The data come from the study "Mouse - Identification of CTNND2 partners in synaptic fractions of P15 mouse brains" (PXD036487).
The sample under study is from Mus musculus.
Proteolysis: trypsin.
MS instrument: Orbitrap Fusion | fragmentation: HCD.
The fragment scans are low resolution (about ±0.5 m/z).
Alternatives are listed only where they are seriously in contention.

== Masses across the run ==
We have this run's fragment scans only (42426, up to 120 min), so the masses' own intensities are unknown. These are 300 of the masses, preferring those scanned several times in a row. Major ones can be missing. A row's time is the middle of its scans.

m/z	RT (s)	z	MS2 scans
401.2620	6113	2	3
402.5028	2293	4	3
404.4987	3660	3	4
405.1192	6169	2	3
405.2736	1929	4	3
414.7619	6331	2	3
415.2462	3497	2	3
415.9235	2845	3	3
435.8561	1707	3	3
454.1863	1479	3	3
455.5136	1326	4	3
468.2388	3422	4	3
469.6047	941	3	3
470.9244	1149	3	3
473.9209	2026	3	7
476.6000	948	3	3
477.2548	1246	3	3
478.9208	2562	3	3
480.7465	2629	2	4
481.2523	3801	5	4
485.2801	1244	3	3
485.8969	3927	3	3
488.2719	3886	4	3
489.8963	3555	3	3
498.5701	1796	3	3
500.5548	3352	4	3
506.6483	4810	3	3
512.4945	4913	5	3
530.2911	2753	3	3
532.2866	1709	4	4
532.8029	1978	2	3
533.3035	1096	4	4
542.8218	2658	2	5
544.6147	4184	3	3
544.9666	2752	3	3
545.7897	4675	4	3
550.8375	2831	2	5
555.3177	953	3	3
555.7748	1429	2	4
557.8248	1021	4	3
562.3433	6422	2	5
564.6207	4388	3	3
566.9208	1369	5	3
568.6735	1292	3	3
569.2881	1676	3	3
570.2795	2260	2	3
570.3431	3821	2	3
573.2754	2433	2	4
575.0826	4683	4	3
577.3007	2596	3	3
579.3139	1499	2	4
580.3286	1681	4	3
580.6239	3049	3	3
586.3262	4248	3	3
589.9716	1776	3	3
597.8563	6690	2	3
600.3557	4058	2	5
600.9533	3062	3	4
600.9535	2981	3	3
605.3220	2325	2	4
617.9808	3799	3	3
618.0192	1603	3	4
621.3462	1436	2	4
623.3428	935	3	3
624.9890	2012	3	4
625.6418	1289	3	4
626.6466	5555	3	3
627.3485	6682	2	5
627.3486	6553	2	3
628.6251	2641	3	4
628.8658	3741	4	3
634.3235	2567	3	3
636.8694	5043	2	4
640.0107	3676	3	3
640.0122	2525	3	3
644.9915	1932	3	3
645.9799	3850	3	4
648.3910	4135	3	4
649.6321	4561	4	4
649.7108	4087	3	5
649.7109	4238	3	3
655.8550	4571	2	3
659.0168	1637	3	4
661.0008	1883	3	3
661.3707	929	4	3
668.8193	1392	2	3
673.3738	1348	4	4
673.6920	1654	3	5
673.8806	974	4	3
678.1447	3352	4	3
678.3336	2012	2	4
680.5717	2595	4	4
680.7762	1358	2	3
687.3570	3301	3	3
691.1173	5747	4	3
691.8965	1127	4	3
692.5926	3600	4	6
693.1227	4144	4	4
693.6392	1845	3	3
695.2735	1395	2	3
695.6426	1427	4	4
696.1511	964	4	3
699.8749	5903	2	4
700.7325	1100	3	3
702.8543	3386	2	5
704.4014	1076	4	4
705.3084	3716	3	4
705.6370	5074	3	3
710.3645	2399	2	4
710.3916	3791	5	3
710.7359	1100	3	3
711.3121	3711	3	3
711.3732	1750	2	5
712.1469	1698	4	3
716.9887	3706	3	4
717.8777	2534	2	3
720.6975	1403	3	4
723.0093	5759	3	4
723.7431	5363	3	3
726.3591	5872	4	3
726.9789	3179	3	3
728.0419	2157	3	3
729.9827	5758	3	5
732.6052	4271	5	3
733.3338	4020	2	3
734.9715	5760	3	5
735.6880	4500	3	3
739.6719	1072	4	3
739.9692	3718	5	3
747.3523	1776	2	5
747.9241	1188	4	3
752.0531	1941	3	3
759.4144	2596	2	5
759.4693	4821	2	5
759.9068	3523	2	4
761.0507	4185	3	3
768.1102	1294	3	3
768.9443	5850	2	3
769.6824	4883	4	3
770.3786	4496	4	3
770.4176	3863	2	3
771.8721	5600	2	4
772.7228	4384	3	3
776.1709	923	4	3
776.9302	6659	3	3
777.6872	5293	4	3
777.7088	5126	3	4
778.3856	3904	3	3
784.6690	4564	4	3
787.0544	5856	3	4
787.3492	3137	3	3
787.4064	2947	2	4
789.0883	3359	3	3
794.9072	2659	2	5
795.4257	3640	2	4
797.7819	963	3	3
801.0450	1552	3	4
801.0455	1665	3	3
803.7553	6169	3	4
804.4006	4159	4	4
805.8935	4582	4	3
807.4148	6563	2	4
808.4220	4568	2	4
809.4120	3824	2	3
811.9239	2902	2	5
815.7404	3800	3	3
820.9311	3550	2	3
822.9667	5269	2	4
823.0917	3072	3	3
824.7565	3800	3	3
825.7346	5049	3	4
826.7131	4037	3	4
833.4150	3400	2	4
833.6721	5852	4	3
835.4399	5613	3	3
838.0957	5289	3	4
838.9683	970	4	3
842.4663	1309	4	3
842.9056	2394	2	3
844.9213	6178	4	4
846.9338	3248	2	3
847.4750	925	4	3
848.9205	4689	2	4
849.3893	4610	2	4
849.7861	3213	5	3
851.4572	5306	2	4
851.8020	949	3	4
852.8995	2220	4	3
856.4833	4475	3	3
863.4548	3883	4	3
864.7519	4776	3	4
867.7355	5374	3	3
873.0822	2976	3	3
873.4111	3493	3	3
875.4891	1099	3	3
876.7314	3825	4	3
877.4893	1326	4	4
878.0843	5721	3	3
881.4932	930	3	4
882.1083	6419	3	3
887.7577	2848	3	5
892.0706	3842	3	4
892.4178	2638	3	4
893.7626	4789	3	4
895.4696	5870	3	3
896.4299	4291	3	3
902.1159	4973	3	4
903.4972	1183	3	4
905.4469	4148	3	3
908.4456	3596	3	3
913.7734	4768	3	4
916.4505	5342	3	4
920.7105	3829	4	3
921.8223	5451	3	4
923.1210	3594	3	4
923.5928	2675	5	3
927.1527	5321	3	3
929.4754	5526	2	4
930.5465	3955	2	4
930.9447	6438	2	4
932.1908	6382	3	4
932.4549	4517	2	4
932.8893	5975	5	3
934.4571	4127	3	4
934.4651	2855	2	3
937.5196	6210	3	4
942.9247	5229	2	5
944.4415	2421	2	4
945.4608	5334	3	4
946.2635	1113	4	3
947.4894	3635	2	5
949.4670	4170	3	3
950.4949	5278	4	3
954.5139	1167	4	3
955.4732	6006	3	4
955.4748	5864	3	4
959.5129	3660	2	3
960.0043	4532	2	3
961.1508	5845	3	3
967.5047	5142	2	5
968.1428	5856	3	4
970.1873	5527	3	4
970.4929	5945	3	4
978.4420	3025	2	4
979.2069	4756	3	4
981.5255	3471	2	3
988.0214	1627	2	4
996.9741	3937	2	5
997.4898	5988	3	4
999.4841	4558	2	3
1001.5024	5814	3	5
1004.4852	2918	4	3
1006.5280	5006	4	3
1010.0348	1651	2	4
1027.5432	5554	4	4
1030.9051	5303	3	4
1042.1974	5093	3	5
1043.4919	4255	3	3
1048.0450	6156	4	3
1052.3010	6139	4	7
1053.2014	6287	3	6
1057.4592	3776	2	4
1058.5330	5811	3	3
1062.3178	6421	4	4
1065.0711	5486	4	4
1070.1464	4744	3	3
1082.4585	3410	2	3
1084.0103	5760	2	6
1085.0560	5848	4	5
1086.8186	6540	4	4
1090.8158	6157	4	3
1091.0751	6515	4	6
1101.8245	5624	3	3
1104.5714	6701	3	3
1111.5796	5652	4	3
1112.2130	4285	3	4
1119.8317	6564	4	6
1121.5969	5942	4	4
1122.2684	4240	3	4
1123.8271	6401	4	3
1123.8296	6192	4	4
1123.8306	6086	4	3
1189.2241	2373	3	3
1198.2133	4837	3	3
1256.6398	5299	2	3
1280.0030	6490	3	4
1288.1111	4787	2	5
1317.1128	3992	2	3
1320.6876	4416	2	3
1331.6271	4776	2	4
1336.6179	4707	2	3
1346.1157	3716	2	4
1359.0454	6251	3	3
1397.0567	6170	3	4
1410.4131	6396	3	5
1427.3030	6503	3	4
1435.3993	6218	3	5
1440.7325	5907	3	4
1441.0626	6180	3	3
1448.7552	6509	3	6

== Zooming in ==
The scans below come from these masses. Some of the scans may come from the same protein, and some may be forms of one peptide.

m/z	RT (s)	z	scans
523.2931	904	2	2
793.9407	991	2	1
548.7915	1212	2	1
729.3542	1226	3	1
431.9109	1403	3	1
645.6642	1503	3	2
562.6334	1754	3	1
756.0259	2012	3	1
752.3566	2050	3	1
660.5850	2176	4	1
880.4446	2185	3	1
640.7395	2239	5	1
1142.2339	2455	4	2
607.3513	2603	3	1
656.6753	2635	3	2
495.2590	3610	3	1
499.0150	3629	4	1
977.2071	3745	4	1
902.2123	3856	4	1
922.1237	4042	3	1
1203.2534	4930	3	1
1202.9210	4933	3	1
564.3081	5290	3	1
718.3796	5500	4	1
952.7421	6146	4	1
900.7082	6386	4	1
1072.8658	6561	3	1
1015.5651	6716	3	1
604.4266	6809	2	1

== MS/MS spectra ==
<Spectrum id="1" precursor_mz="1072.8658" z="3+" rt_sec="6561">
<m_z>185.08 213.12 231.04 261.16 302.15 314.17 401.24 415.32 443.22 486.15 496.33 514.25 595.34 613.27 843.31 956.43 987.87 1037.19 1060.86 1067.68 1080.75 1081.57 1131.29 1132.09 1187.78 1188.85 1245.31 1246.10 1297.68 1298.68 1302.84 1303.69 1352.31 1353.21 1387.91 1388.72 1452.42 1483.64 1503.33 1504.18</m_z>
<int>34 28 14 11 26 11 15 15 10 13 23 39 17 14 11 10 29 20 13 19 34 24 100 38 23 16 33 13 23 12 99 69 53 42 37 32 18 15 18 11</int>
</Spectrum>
Candidate: VLTEAVDDITSVDDFLSVSENHILEDVNK
Est. probability: 99%
Source protein: Catenin alpha-2 (Ctnna2, Q61301)
Marked peaks: 261.16: y2 +NK, 1297.68: y11, 1483.64: y13 +SV, 987.87: y17^2+, 1037.19: y18^2+ +V, 1080.75: y19^2+ +S, 1131.29: y20^2+ +T, 1187.78: y21^2+ +I, 1245.31: y22^2+ +D, 1302.84: y23^2+ +D, 1352.31: y24^2+ +V, 1387.91: y25^2+ +A, 1452.42: y26^2+ +E, 213.12: b2 +VL, 314.17: b3 +T, 443.22: b4 +E, 514.25: b5 +A, 613.27: b6 +V, 843.31: b8 +DD, 956.43: b9 +I, 496.33: b5-H2O, 595.34: b6-H2O, 185.08: a2, 415.32: a4, 1298.68: y11 isotope

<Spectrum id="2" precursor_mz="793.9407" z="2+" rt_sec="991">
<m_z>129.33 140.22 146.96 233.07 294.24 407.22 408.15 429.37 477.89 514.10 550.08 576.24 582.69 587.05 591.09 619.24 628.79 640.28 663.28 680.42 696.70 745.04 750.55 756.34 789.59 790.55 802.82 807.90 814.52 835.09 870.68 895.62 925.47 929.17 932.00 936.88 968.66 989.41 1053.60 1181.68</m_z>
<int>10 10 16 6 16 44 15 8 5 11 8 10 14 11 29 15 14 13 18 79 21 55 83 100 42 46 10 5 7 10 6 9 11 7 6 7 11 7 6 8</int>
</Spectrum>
Candidate: no reliable match

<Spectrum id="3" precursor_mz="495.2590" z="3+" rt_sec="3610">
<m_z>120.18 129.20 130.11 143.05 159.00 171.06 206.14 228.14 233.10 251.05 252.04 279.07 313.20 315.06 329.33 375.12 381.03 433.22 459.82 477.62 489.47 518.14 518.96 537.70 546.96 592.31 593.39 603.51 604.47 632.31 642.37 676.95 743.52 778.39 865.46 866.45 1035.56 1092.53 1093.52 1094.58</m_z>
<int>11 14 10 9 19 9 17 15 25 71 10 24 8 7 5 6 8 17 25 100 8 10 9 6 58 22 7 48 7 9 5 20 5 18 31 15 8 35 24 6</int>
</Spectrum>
Candidate: MFIGGLSWDTTKK
Est. probability: 99%
Source protein: Heterogeneous nuclear ribonucleoprotein D0 (Hnrnpd, Q60668)
Marked peaks: 592.31: y5, 778.39: y6 +W, 865.46: y7 +S, 433.22: y7^2+, 1035.56: y9 +GL, 518.14: y9^2+, 1092.53: y10 +G, 546.96: y10^2+, 603.51: y11^2+ +I, 676.95: y12^2+ +F, 279.07: b2 +MF, 537.70: y10-H2O^2+, 375.12: b3-NH3, 251.05: a2, 120.18: imm. F, 159.00: imm. W, 593.39: y5 isotope, 866.45: y7 isotope, 1093.52: y10 isotope

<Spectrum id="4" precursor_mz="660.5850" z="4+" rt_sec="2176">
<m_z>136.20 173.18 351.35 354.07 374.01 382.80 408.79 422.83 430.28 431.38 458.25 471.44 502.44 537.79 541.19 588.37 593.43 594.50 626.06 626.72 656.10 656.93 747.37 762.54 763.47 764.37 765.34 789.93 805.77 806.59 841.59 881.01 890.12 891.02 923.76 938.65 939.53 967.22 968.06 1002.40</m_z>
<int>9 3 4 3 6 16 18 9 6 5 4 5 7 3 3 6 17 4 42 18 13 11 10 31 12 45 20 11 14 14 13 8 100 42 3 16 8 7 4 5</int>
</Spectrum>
Candidate: RTATYNGPPASPSLSHEATPLSQTR
Est. probability: 90%
Source protein: MAP/microtubule affinity-regulating kinase 3 (Mark3, Q03141)
Marked peaks: 351.35: y6^2+, 1002.40: y9 +EAT, 762.54: y14^2+, 805.77: y15^2+ +S, 537.79: y15^3+, 841.59: y16^2+ +A, 890.12: y17^2+ +P, 938.65: y18^2+ +P, 626.06: y18^3+, 967.22: y19^2+ +G, 430.28: b4, 593.43: b5 +Y, 764.37: b7 +NG, 382.80: b7^2+, 881.01: y17-H2O^2+, 747.37: b7-NH3, 656.10: precursor-H2O^4+, 136.20: imm. Y, 594.50: b5 isotope, 765.34: b7 isotope

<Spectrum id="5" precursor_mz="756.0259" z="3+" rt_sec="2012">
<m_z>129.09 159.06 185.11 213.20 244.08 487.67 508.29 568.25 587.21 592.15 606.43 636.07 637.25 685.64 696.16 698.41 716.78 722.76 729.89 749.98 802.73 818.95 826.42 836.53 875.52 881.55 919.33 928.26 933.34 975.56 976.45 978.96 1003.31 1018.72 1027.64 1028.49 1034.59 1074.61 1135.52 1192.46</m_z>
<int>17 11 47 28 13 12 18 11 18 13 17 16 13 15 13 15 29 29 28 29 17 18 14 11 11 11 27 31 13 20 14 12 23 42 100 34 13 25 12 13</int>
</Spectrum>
Candidate: VITSDRSSEVGTDEALDDTQK
Est. probability: 98%
Source protein: STE20-like serine/threonine-protein kinase (Slk, O54988)
Marked peaks: 606.43: y5, 1034.59: y9, 1135.52: y10 +T, 568.25: y10^2+, 1192.46: y11 +G, 933.34: y17^2+, 1027.64: y19^2+ +TS, 685.64: y19^3+, 213.20: b2 +VI, 975.56: b9, 1074.61: b10 +V, 1018.72: y19-H2O^2+, 729.89: b14-H2O^2+, 185.11: a2, 976.45: b9 isotope

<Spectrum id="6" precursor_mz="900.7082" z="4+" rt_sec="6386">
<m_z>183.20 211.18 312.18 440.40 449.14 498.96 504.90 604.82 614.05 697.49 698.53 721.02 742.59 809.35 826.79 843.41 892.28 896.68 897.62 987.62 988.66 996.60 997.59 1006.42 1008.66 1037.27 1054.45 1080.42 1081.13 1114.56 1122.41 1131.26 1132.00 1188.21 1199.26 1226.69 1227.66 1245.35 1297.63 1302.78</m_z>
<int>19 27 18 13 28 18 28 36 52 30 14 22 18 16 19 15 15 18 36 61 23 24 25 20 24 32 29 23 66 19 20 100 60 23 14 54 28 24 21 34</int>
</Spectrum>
Against scan 1, the neutral mass is about 383.23 Da heavier. Recurring here: that scan's y11, y17^2+, y18^2+, y19^2+, y20^2+, y22^2+ and y23^2+. Moved by the same mass: that scan's b3 to 697.49 (b6 here), b5 to 897.62 (b8 here), b6 to 996.60 (b9 here), b8 to 1226.69 (b11 here).
Candidate: QVRVLTEAVDDITSVDDFLSVSENHILEDVNK
Est. probability: 90%
Source protein: Catenin alpha-2 (Ctnna2, Q61301)
Marked peaks: 1297.63: y11, 742.59: y13^2+ +SV, 987.62: y17^2+, 1037.27: y18^2+ +V, 1080.42: y19^2+ +S, 1131.26: y20^2+ +T, 1245.35: y22^2+ +DI, 1302.78: y23^2+ +D, 697.49: b6, 897.62: b8 +EA, 449.14: b8^2+, 996.60: b9 +V, 498.96: b9^2+, 1226.69: b11 +DD, 614.05: b11^2+, 211.18: b2-NH3, 721.02: b13^2+ or y19^3+, 698.53: b6 isotope, 1227.66: b11 isotope

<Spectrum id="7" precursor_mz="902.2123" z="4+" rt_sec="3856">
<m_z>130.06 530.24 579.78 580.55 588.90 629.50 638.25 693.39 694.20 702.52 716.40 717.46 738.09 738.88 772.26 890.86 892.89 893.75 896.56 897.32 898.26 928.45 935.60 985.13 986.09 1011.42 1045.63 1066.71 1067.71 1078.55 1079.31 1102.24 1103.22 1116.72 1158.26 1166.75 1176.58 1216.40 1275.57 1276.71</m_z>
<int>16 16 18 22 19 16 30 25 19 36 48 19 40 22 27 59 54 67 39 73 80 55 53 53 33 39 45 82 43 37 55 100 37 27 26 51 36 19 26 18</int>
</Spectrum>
Candidate: TGTLTTNRMTVVQAYVGDVHYKEIPDPSSINAK
Est. probability: 90%
Source protein: Plasma membrane calcium-transporting ATPase 2 (Atp2b2, Q9R0K7)
Marked peaks: 716.40: y7, 928.45: y9 +PD, 935.60: y17^2+, 985.13: y18^2+ +V, 1066.71: y19^2+ +Y, 1102.24: y20^2+ +A, 1011.42: y27^3+, 1078.55: y29^3+ +TT, 1116.72: y30^3+ +L, 1176.58: b11, 588.90: b11^2+, 1275.57: b12 +V, 638.25: b12^2+, 702.52: b13^2+ +Q, 738.09: b14^2+ +A, 897.32: b17^2+ +YVG, 893.75: b24^3+, 130.06: y1-NH3, 530.24: b10-H2O^2+, 629.50: b12-H2O^2+, 693.39: b13-H2O^2+, 717.46: y7 isotope, 1276.71: b12 isotope

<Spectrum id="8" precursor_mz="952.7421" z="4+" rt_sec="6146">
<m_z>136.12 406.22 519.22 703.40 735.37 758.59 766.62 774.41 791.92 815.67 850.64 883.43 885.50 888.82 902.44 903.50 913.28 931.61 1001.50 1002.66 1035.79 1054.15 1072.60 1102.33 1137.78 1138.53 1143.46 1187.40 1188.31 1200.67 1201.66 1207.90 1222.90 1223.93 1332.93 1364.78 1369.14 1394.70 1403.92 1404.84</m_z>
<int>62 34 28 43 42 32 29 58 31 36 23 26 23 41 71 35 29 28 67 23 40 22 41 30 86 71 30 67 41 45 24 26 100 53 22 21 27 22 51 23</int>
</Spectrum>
Candidate: LLQDFFN(+0.98)GKELNKSINPDEAVAYGAAVQAAILSGDK
Est. probability: 55%
Other contenders: LLQDFFNGKELN(+0.98)KSINPDEAVAYGAAVQAAILSGDK [10%]; LLQDFFNGKELNKSIN(+0.98)PDEAVAYGAAVQAAILSGDK [10%]
The doubt is over which residue is modified.
Source protein: Heat shock cognate 71 kDa protein (Hspa8, P63017), if the peptide is right
Marked peaks, taking the likeliest candidate: 406.22: y4, 519.22: y5 +L, 703.40: y7 +AI, 774.41: y8 +A, 902.44: y9 +Q, 1001.50: y10 +V, 1072.60: y11 +A, 1143.46: y12 +A, 1200.67: y13 +G, 1102.33: b19^2+, 735.37: b19^3+, 1138.53: b20^2+ +A, 1187.40: b21^2+ +V, 1222.90: b22^2+ +A, 1332.93: b24^2+ +YG, 1369.14: b25^2+ +A, 885.50: y9-NH3, 883.43: b24-H2O^3+ or b24-NH3^3+, 136.12: imm. Y, 903.50: y9 isotope, 1002.66: y10 isotope, 1201.66: y13 isotope

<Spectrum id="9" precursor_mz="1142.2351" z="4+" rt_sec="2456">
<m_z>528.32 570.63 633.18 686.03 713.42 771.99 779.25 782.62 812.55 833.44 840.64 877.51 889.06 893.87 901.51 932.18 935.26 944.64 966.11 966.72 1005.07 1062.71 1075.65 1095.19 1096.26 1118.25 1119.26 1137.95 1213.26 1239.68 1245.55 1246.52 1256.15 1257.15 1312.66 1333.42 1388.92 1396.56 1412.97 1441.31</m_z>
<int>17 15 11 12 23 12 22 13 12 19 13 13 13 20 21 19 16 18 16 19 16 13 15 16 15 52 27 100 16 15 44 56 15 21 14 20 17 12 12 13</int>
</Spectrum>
Candidate: not identified

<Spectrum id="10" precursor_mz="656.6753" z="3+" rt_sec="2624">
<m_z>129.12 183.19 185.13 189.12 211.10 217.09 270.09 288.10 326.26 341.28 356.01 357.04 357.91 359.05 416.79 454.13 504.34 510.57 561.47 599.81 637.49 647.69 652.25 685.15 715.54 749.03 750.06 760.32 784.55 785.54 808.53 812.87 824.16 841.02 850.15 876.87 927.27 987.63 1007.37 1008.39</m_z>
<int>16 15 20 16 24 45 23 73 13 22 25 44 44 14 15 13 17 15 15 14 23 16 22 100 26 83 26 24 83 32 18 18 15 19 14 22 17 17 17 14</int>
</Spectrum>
Candidate: SEALAGAPLDNAPKEYPPK
Est. probability: 90%
Source protein: Large ribosomal subunit protein bL12m (Mrpl12, Q9DB15)
Marked peaks: 341.28: y3 +PPK, 504.34: y4 +Y, 685.15: y12^2+, 749.03: y14^2+ +GA, 784.55: y15^2+ +A, 841.02: y16^2+ +L, 876.87: y17^2+ +A, 217.09: b2 +SE, 288.10: b3 +A, 129.12: y1-H2O, 270.09: b3-H2O, 189.12: a2, 454.13: b5-H2O or b10-H2O^2+

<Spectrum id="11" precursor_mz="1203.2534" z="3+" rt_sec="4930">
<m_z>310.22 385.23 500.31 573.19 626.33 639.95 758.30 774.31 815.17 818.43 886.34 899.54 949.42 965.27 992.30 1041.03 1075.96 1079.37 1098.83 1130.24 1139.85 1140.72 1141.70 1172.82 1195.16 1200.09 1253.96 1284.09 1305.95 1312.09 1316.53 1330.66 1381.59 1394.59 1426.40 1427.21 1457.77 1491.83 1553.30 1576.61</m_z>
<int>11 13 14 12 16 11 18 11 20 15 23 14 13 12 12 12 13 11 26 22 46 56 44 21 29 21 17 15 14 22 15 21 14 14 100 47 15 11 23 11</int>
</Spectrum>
Candidate: no peptide assigned

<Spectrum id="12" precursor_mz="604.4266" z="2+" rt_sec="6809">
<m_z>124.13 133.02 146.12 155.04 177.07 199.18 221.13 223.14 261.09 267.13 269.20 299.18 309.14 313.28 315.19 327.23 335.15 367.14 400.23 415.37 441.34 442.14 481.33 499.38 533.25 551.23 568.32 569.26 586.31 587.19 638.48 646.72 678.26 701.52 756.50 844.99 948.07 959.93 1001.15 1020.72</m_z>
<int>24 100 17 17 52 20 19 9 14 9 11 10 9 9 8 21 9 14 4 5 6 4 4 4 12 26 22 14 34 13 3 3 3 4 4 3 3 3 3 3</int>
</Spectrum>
Candidate: not identified

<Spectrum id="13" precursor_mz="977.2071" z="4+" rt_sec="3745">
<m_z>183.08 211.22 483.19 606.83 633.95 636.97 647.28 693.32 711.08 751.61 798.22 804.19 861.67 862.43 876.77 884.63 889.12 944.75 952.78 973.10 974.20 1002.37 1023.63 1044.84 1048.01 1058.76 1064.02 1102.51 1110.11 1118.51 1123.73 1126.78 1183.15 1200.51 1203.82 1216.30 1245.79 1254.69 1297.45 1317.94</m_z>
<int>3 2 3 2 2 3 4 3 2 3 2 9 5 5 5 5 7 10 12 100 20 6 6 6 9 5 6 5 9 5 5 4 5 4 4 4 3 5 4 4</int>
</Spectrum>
Candidate: no peptide assigned

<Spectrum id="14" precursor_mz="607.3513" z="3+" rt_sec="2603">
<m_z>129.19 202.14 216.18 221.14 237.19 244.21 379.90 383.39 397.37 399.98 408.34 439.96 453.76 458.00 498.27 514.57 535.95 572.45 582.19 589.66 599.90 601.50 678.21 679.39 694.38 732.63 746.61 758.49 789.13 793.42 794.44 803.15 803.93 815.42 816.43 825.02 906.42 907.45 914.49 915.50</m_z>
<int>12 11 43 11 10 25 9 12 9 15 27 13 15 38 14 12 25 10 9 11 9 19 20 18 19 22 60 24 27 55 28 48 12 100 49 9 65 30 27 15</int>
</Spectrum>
Candidate: SQIHDIVLVGGSTRIPK
Est. probability: 99%
Source protein: Heat shock cognate 71 kDa protein (Hspa8, P63017)
Marked peaks: 244.21: y2 +PK, 758.49: y7, 379.90: y7^2+, 815.42: y8 +G, 408.34: y8^2+, 914.49: y9 +V, 458.00: y9^2+, 514.57: y10^2+ +L, 678.21: y13^2+ +DIV, 746.61: y14^2+ +H, 498.27: y14^3+, 803.15: y15^2+ +I, 535.95: y15^3+, 216.18: b2 +SQ, 694.38: b6, 793.42: b7 +V, 397.37: b7^2+, 906.42: b8 +L, 453.76: b8^2+, 732.63: b14^2+, 789.13: b15^2+ +I, 129.19: y1-H2O, 601.50: precursor-H2O^3+, 794.44: b7 isotope, 816.43: y8 isotope, 907.45: b8 isotope, 915.50: y9 isotope

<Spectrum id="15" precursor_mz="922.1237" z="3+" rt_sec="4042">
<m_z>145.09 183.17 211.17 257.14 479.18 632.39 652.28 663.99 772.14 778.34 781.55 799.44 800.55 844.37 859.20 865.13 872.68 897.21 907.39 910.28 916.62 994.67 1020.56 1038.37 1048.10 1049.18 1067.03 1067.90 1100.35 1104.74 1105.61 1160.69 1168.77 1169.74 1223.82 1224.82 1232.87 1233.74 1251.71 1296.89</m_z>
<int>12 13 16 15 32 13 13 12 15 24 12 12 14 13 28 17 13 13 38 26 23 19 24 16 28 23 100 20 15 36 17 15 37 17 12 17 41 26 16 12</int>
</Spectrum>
Candidate: TAQQQLEQRGDASTTEIEWLGFQK
Est. probability: 99%
Source protein: Ermin (Ermn, Q5EBJ4)
Marked peaks: 479.18: y4, 778.34: y6 +WL, 907.39: y7 +E, 1020.56: y8 +I, 1048.10: y18^2+, 1104.74: y19^2+ +L, 1168.77: y20^2+ +Q, 1232.87: y21^2+ +Q, 1296.89: y22^2+ +Q, 663.99: b12^2+, 872.68: b16^2+, 257.14: y2-H2O, 652.28: b6-H2O, 145.09: a2, 799.44: b7 or b15-H2O^2+, 910.28: b8-NH3 or y16-H2O^2+

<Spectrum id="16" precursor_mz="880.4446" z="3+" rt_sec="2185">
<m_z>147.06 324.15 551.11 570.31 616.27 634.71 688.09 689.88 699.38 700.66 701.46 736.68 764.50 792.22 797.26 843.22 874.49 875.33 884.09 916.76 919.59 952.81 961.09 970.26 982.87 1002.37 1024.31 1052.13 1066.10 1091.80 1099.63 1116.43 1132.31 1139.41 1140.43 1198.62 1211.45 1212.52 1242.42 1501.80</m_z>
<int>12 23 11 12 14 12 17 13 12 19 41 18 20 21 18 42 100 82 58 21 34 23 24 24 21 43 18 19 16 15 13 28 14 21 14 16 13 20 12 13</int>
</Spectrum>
Candidate: RTATYNGPPASPSLSHEATPLSQTR
Est. probability: 90%
Source protein: MAP/microtubule affinity-regulating kinase 3 (Mark3, Q03141)
Marked peaks: 701.46: y6, 1002.37: y9 +EAT, 1139.41: y10 +H, 570.31: y10^2+, 1024.31: y20^2+, 1242.42: y24^2+, 764.50: b7, 1116.43: b11, 884.09: b17^2+, 919.59: b18^2+ +A, 970.26: b19^2+ +T, 843.22: b8-H2O, 961.09: b19-H2O^2+, 1066.10: b21-H2O^2+, 797.26: y15-NH3^2+ or y15-H2O^2+, 874.49: precursor-H2O^3+, 1140.43: y10 isotope

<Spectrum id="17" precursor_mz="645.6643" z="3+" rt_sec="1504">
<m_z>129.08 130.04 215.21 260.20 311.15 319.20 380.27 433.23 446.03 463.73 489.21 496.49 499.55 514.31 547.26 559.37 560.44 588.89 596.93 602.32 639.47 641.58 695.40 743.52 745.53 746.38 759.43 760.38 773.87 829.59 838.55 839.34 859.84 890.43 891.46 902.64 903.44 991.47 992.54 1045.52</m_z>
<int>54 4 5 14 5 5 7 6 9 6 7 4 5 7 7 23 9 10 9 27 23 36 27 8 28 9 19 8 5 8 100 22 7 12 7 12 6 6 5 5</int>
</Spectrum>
Candidate: MKGETPVNSTMSIGQARK
Est. probability: 99%
Source protein: Guanine nucleotide-binding protein G(I)/G(S)/G(O) subunit gamma-3 (Gng3, P63216)
Marked peaks: 559.37: y5, 759.43: y7 +SI, 380.27: y7^2+, 890.43: y8 +M, 991.47: y9 +T, 496.49: y9^2+, 596.93: y11^2+ +NS, 745.53: y14^2+ +TPV, 838.55: y16^2+ +GE, 902.64: y17^2+ +K, 602.32: y17^3+, 260.20: b2 +MK, 547.26: b5 +GET, 743.52: b7 +PV, 1045.52: b10 +NST, 588.89: b11^2+ +M, 129.08: y1-H2O, 514.31: b10-H2O^2+, 446.03: b4 or y8^2+, 560.44: y5 isotope, 760.38: y7 isotope, 891.46: y8 isotope, 992.54: y9 isotope

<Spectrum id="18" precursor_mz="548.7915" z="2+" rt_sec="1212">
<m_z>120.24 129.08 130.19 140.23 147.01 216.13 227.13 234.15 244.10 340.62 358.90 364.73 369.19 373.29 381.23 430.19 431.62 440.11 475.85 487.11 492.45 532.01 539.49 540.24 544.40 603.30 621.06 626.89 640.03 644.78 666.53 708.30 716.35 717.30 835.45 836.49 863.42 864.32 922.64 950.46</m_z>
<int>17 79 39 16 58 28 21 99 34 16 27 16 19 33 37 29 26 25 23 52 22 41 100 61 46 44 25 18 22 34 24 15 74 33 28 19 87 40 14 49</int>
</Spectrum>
Candidate: SRGSTNLFSK
Est. probability: 99%
Source protein: MAP/microtubule affinity-regulating kinase 3 (Mark3, Q03141)
Marked peaks: 147.01: y1 +K, 234.15: y2 +S, 381.23: y3 +F, 244.10: b2 +SR, 603.30: b6, 716.35: b7 +L, 358.90: b7^2+, 863.42: b8 +F, 950.46: b9 +S, 475.85: b9^2+, 129.08: y1-H2O, 227.13: b2-NH3, 216.13: a2 or y2-H2O, 835.45: y8-H2O or a8, 539.49: precursor-H2O^2+, 120.24: imm. F, 717.30: b7 isotope, 864.32: b8 isotope

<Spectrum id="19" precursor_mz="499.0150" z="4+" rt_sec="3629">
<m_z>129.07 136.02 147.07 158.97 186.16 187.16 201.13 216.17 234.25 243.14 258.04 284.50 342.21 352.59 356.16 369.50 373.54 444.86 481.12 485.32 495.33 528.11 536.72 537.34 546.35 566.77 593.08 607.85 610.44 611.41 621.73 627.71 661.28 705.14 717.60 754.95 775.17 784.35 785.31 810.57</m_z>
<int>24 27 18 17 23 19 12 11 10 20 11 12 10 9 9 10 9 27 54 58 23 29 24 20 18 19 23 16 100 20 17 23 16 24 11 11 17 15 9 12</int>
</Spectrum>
Candidate: ASNTADTLFQEVLGRKDK
Est. probability: 99%
Source protein: Exocyst complex component 2 (Exoc2, Q9D4H1)
Marked peaks: 147.07: y1 +K, 546.35: y4 +RKD, 536.72: y9^2+, 610.44: y10^2+ +F, 717.60: y12^2+ +TL, 775.17: y13^2+ +D, 810.57: y14^2+ +A, 158.97: b2 +AS, 661.28: b7, 129.07: y1-H2O, 356.16: b4-H2O

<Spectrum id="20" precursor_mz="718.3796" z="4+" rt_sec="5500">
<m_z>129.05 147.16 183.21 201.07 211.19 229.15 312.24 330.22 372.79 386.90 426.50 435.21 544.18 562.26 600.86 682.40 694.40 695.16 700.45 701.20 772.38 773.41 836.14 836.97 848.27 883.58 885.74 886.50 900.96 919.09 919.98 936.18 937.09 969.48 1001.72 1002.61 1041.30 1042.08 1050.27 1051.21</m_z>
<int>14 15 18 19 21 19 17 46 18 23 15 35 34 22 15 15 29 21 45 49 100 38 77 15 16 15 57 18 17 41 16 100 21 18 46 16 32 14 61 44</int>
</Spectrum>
Candidate: EYRIPLPMTVDEYRIAQLYMIQK
Est. probability: 90%
Source protein: Membrane-associated phosphatidylinositol transfer protein 2 (Pitpnm2, Q6ZPQ6)
Marked peaks: 147.16: y1 +K, 682.40: y5, 836.14: y13^2+, 885.74: y14^2+ +V, 936.18: y15^2+ +T, 1001.72: y16^2+ +M, 1050.27: y17^2+ +P, 700.45: y17^3+, 562.26: b4, 330.22: b5^2+ +P, 772.38: b6 +L, 386.90: b6^2+, 435.21: b7^2+ +P, 600.86: b10^2+ +MTV, 129.05: y1-H2O, 773.41: b6 isotope

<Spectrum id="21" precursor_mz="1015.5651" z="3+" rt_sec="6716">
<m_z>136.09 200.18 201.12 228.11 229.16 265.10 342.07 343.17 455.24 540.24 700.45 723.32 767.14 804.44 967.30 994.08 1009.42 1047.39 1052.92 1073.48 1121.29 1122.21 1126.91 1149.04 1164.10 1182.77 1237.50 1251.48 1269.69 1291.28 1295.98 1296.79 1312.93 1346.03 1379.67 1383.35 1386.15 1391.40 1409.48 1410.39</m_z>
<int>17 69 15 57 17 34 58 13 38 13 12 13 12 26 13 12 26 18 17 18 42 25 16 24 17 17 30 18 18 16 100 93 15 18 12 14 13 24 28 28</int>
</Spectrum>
Candidate: NINLPEIPRNINIGDLNIKVPNLSQFV
Est. probability: 90%
Source protein: AP-3 complex subunit sigma-2 (Ap3s2, Q8BSZ2)
Marked peaks: 265.10: y2 +FV, 804.44: y7, 1182.77: y21^2+, 1295.98: y23^2+ +PE, 1409.48: y25^2+ +NL, 228.11: b2 +NI, 342.07: b3 +N, 455.24: b4 +L, 1121.29: b20^2+, 200.18: a2

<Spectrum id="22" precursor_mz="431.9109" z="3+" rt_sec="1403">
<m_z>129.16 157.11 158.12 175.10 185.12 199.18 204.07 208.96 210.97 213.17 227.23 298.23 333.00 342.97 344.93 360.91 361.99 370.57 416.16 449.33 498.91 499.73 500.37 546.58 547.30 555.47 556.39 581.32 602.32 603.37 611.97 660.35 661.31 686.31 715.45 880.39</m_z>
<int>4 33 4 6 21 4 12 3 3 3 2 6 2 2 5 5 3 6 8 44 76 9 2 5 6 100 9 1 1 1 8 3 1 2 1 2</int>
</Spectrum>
Candidate: ALIVGHRMPGSR
Est. probability: 99%
Source protein: Large ribosomal subunit protein uL14m (Mrpl14, Q9D1I6)
Marked peaks: 175.10: y1 +R, 416.16: y4 +PGS, 547.30: y5 +M, 449.33: y8^2+ +GHR, 498.91: y9^2+ +V, 555.47: y10^2+ +I, 370.57: y10^3+, 611.97: y11^2+ +L, 185.12: b2 +AL, 298.23: b3 +I, 199.18: b4^2+ +V, 686.31: y6-NH3, 157.11: a2 or y1-H2O

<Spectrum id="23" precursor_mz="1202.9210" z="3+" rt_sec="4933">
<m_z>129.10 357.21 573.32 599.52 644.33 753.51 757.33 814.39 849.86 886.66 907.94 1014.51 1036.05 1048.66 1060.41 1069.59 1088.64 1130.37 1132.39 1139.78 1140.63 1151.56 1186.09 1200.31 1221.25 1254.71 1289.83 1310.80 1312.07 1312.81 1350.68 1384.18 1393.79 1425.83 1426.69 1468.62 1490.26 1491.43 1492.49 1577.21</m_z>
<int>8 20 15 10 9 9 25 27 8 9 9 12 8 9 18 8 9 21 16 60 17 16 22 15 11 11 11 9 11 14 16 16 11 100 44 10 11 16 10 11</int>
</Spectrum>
Candidate: IQDVGLMPMGGMVPGPVSAAAPASEAAEEEDVPKQK
Est. probability: 90%
Source protein: Large ribosomal subunit protein bL12m (Mrpl12, Q9DB15)
Marked peaks: 599.52: y5, 814.39: y15^2+, 1139.78: y23^2+, 1254.71: y25^2+ +MV, 1312.07: y27^2+ +GG, 1425.83: y29^2+ +PM, 1491.43: y30^2+ +M, 357.21: b3 +IQD, 757.33: b7, 129.10: y1-H2O, 849.86: y16^2+ or y26-H2O^3+

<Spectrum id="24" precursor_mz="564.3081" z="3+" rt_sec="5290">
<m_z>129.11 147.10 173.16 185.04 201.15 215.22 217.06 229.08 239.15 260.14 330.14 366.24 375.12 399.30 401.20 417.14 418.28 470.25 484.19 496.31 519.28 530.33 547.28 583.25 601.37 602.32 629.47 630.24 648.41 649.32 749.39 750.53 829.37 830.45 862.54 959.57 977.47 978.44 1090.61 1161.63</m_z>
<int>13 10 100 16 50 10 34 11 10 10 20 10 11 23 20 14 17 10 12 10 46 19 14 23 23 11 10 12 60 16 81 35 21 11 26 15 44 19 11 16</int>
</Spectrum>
Candidate: SLSEIAIDLTETGTLK
Est. probability: 99%
Source protein: FERM domain-containing protein 4A (Frmd4a, Q8BIE6)
Marked peaks: 147.10: y1 +K, 418.28: y4 +GTL, 519.28: y5 +T, 648.41: y6 +E, 749.39: y7 +T, 375.12: y7^2+, 862.54: y8 +L, 977.47: y9 +D, 1090.61: y10 +I, 1161.63: y11 +A, 201.15: b2 +SL, 417.14: b4 +SE, 530.33: b5 +I, 601.37: b6 +A, 829.37: b8 +ID, 129.11: y1-H2O, 401.20: y4-NH3, 583.25: b6-H2O, 173.16: a2, 260.14: y2 or a3, 602.32: b6 isotope, 649.32: y6 isotope, 750.53: y7 isotope, 830.45: b8 isotope, 978.44: y9 isotope

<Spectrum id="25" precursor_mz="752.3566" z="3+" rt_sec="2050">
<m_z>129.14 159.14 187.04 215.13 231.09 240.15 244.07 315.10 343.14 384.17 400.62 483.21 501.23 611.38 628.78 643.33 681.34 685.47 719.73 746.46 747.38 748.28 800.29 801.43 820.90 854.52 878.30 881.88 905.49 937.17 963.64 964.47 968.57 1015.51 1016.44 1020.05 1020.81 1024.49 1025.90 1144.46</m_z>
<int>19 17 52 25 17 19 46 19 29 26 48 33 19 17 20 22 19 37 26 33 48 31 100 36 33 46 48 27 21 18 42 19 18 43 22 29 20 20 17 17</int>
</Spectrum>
Candidate: SVGVSAPAGGQEAEGSAPTRSQDP
Est. probability: 90%
Source protein: Megakaryocyte-associated tyrosine-protein kinase (Matk, P41242)
Marked peaks: 231.09: y2 +DP, 800.29: y7, 400.62: y7^2+, 1015.51: y10 +GSA, 1144.46: y11 +E, 878.30: y18^2+, 187.04: b2 +SV, 244.07: b3 +G, 343.14: b4 +V, 501.23: b6 +SA, 905.49: b20^2+, 1025.90: y22-H2O^2+, 483.21: b6-H2O, 159.14: a2, 746.46: precursor-H2O^3+, 801.43: y7 isotope, 1016.44: y10 isotope

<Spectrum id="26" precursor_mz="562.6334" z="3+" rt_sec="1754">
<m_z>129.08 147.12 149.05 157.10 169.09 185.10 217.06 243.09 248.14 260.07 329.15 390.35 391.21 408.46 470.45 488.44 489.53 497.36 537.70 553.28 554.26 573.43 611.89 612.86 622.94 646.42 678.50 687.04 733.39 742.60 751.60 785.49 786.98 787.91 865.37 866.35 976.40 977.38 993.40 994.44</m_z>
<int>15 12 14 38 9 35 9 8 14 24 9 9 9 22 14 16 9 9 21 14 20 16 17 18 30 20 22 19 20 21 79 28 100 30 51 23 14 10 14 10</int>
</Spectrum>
Candidate: IAEQVEIFHQEKSK
Est. probability: 90%
Source protein: Catenin alpha-2 (Ctnna2, Q61301)
Marked peaks: 147.12: y1 +K, 573.43: y9^2+, 622.94: y10^2+ +V, 687.04: y11^2+ +Q, 751.60: y12^2+ +E, 786.98: y13^2+ +A, 185.10: b2 +IA, 129.08: y1-H2O, 217.06: y2-NH3, 742.60: y12-H2O^2+, 157.10: a2

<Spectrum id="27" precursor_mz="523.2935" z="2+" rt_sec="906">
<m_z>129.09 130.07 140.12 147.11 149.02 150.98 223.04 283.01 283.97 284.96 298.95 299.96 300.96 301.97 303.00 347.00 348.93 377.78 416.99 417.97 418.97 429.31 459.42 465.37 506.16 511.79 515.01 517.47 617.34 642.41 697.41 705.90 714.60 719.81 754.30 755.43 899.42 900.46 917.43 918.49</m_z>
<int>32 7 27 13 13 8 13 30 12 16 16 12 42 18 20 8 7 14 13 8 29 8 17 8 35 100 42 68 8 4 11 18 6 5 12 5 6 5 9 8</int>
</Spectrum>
Candidate: KYHNVGLSK
Est. probability: 90%
Source protein: Heterogeneous nuclear ribonucleoprotein D0 (Hnrnpd, Q60668)
Marked peaks: 147.11: y1 +K, 347.00: y3 +LS, 617.34: y6 +NVG, 754.30: y7 +H, 377.78: y7^2+, 917.43: y8 +Y, 459.42: y8^2+, 429.31: b3 +KYH, 642.41: b5 +NV, 129.09: y1-H2O, 755.43: y7 isotope

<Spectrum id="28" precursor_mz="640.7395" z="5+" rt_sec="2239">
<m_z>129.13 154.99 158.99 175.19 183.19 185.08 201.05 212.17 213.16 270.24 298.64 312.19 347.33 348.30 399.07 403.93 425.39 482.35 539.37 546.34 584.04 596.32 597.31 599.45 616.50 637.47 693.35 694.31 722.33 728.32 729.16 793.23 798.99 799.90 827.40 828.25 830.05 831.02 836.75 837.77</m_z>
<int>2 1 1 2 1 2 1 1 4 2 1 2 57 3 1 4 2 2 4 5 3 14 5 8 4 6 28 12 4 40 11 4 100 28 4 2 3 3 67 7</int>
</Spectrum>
Candidate: ELRPQGLPRPKPERDAEPDPDLPGGGLHR
Est. probability: 90%
Source protein: a variant or close relative of Zinc finger protein 593 (Znf593, Q9DB42)
Marked peaks: 213.16: y3^2+ +LHR, 482.35: y4 +G, 539.37: y5 +G, 596.32: y6 +G, 693.35: y7 +P, 347.33: y7^2+, 403.93: y8^2+ +L, 728.32: b19^3+, 798.99: b21^3+ +PD, 836.75: b22^3+ +L, 597.31: y6 isotope, 694.31: y7 isotope

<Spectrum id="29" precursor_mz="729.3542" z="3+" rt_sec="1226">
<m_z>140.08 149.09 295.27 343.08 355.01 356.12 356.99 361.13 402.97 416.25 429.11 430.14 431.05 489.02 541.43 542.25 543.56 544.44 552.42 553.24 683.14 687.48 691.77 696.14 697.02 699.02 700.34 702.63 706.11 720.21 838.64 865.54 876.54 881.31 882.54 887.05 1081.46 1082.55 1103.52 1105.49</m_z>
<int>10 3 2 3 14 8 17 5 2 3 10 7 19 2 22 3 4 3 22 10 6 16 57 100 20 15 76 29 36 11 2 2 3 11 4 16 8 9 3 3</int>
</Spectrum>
Candidate: no peptide assigned

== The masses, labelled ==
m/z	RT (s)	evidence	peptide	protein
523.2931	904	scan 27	KYHNVGLSK	Hnrnpd
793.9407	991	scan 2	unlabelled	-
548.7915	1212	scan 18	SRGSTNLFSK	Mark3
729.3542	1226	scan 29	unlabelled	-
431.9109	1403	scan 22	ALIVGHRMPGSR	Mrpl14
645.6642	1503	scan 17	MKGETPVNSTMSIGQARK	Gng3
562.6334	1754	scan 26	IAEQVEIFHQEKSK	Ctnna2
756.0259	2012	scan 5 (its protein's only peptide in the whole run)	VITSDRSSEVGTDEALDDTQK	Slk (rests on one peptide)
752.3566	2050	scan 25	SVGVSAPAGGQEAEGSAPTRSQDP	Matk
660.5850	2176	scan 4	RTATYNGPPASPSLSHEATPLSQTR	Mark3
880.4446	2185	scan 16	RTATYNGPPASPSLSHEATPLSQTR	Mark3
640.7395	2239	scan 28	ELRPQGLPRPKPERDAEPDPDLPGGGLHR	a variant or close relative of Znf593
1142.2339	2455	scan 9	unlabelled	-
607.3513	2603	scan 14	SQIHDIVLVGGSTRIPK	Hspa8
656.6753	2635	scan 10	SEALAGAPLDNAPKEYPPK	Mrpl12
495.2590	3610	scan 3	MFIGGLSWDTTKK	Hnrnpd
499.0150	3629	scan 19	ASNTADTLFQEVLGRKDK	Exoc2
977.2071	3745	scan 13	unlabelled	-
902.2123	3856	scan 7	TGTLTTNRMTVVQAYVGDVHYKEIPDPSSINAK	Atp2b2
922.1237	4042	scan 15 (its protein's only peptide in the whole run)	TAQQQLEQRGDASTTEIEWLGFQK	Ermn (rests on one peptide)
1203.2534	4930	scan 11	unlabelled	-
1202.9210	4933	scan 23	IQDVGLMPMGGMVPGPVSAAAPASEAAEEEDVPKQK	Mrpl12
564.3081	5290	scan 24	SLSEIAIDLTETGTLK	Frmd4a
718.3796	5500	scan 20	EYRIPLPMTVDEYRIAQLYMIQK	Pitpnm2
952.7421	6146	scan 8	LLQDFFN(+0.98)GKELNKSINPDEAVAYGAAVQAAILSGDK (uncertain)	Hspa8, if the peptide is right
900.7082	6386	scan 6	QVRVLTEAVDDITSVDDFLSVSENHILEDVNK	Ctnna2
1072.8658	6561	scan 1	VLTEAVDDITSVDDFLSVSENHILEDVNK	Ctnna2
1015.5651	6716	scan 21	NINLPEIPRNINIGDLNIKVPNLSQFV	Ap3s2
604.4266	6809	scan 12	unlabelled	-

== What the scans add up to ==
- Scans 1, 6 and 26: 3 peptides of Catenin alpha-2 (Ctnna2, Q61301). These scans cover residues 492-523 and 683-696 of its 953 residues.
- Scans 3 and 27: 2 peptides of Heterogeneous nuclear ribonucleoprotein D0 (Hnrnpd, Q60668). These scans cover residues 99-111 and 243-251 of its 355 residues.
- Scans 4, 16 and 18: 2 peptides of MAP/microtubule affinity-regulating kinase 3 (Mark3, Q03141). These scans cover residues 573-607 of its 753 residues.
- Scans 10 and 23: 2 peptides of Large ribosomal subunit protein bL12m (Mrpl12, Q9DB15). These scans cover residues 46-64 and 93-128 of its 201 residues.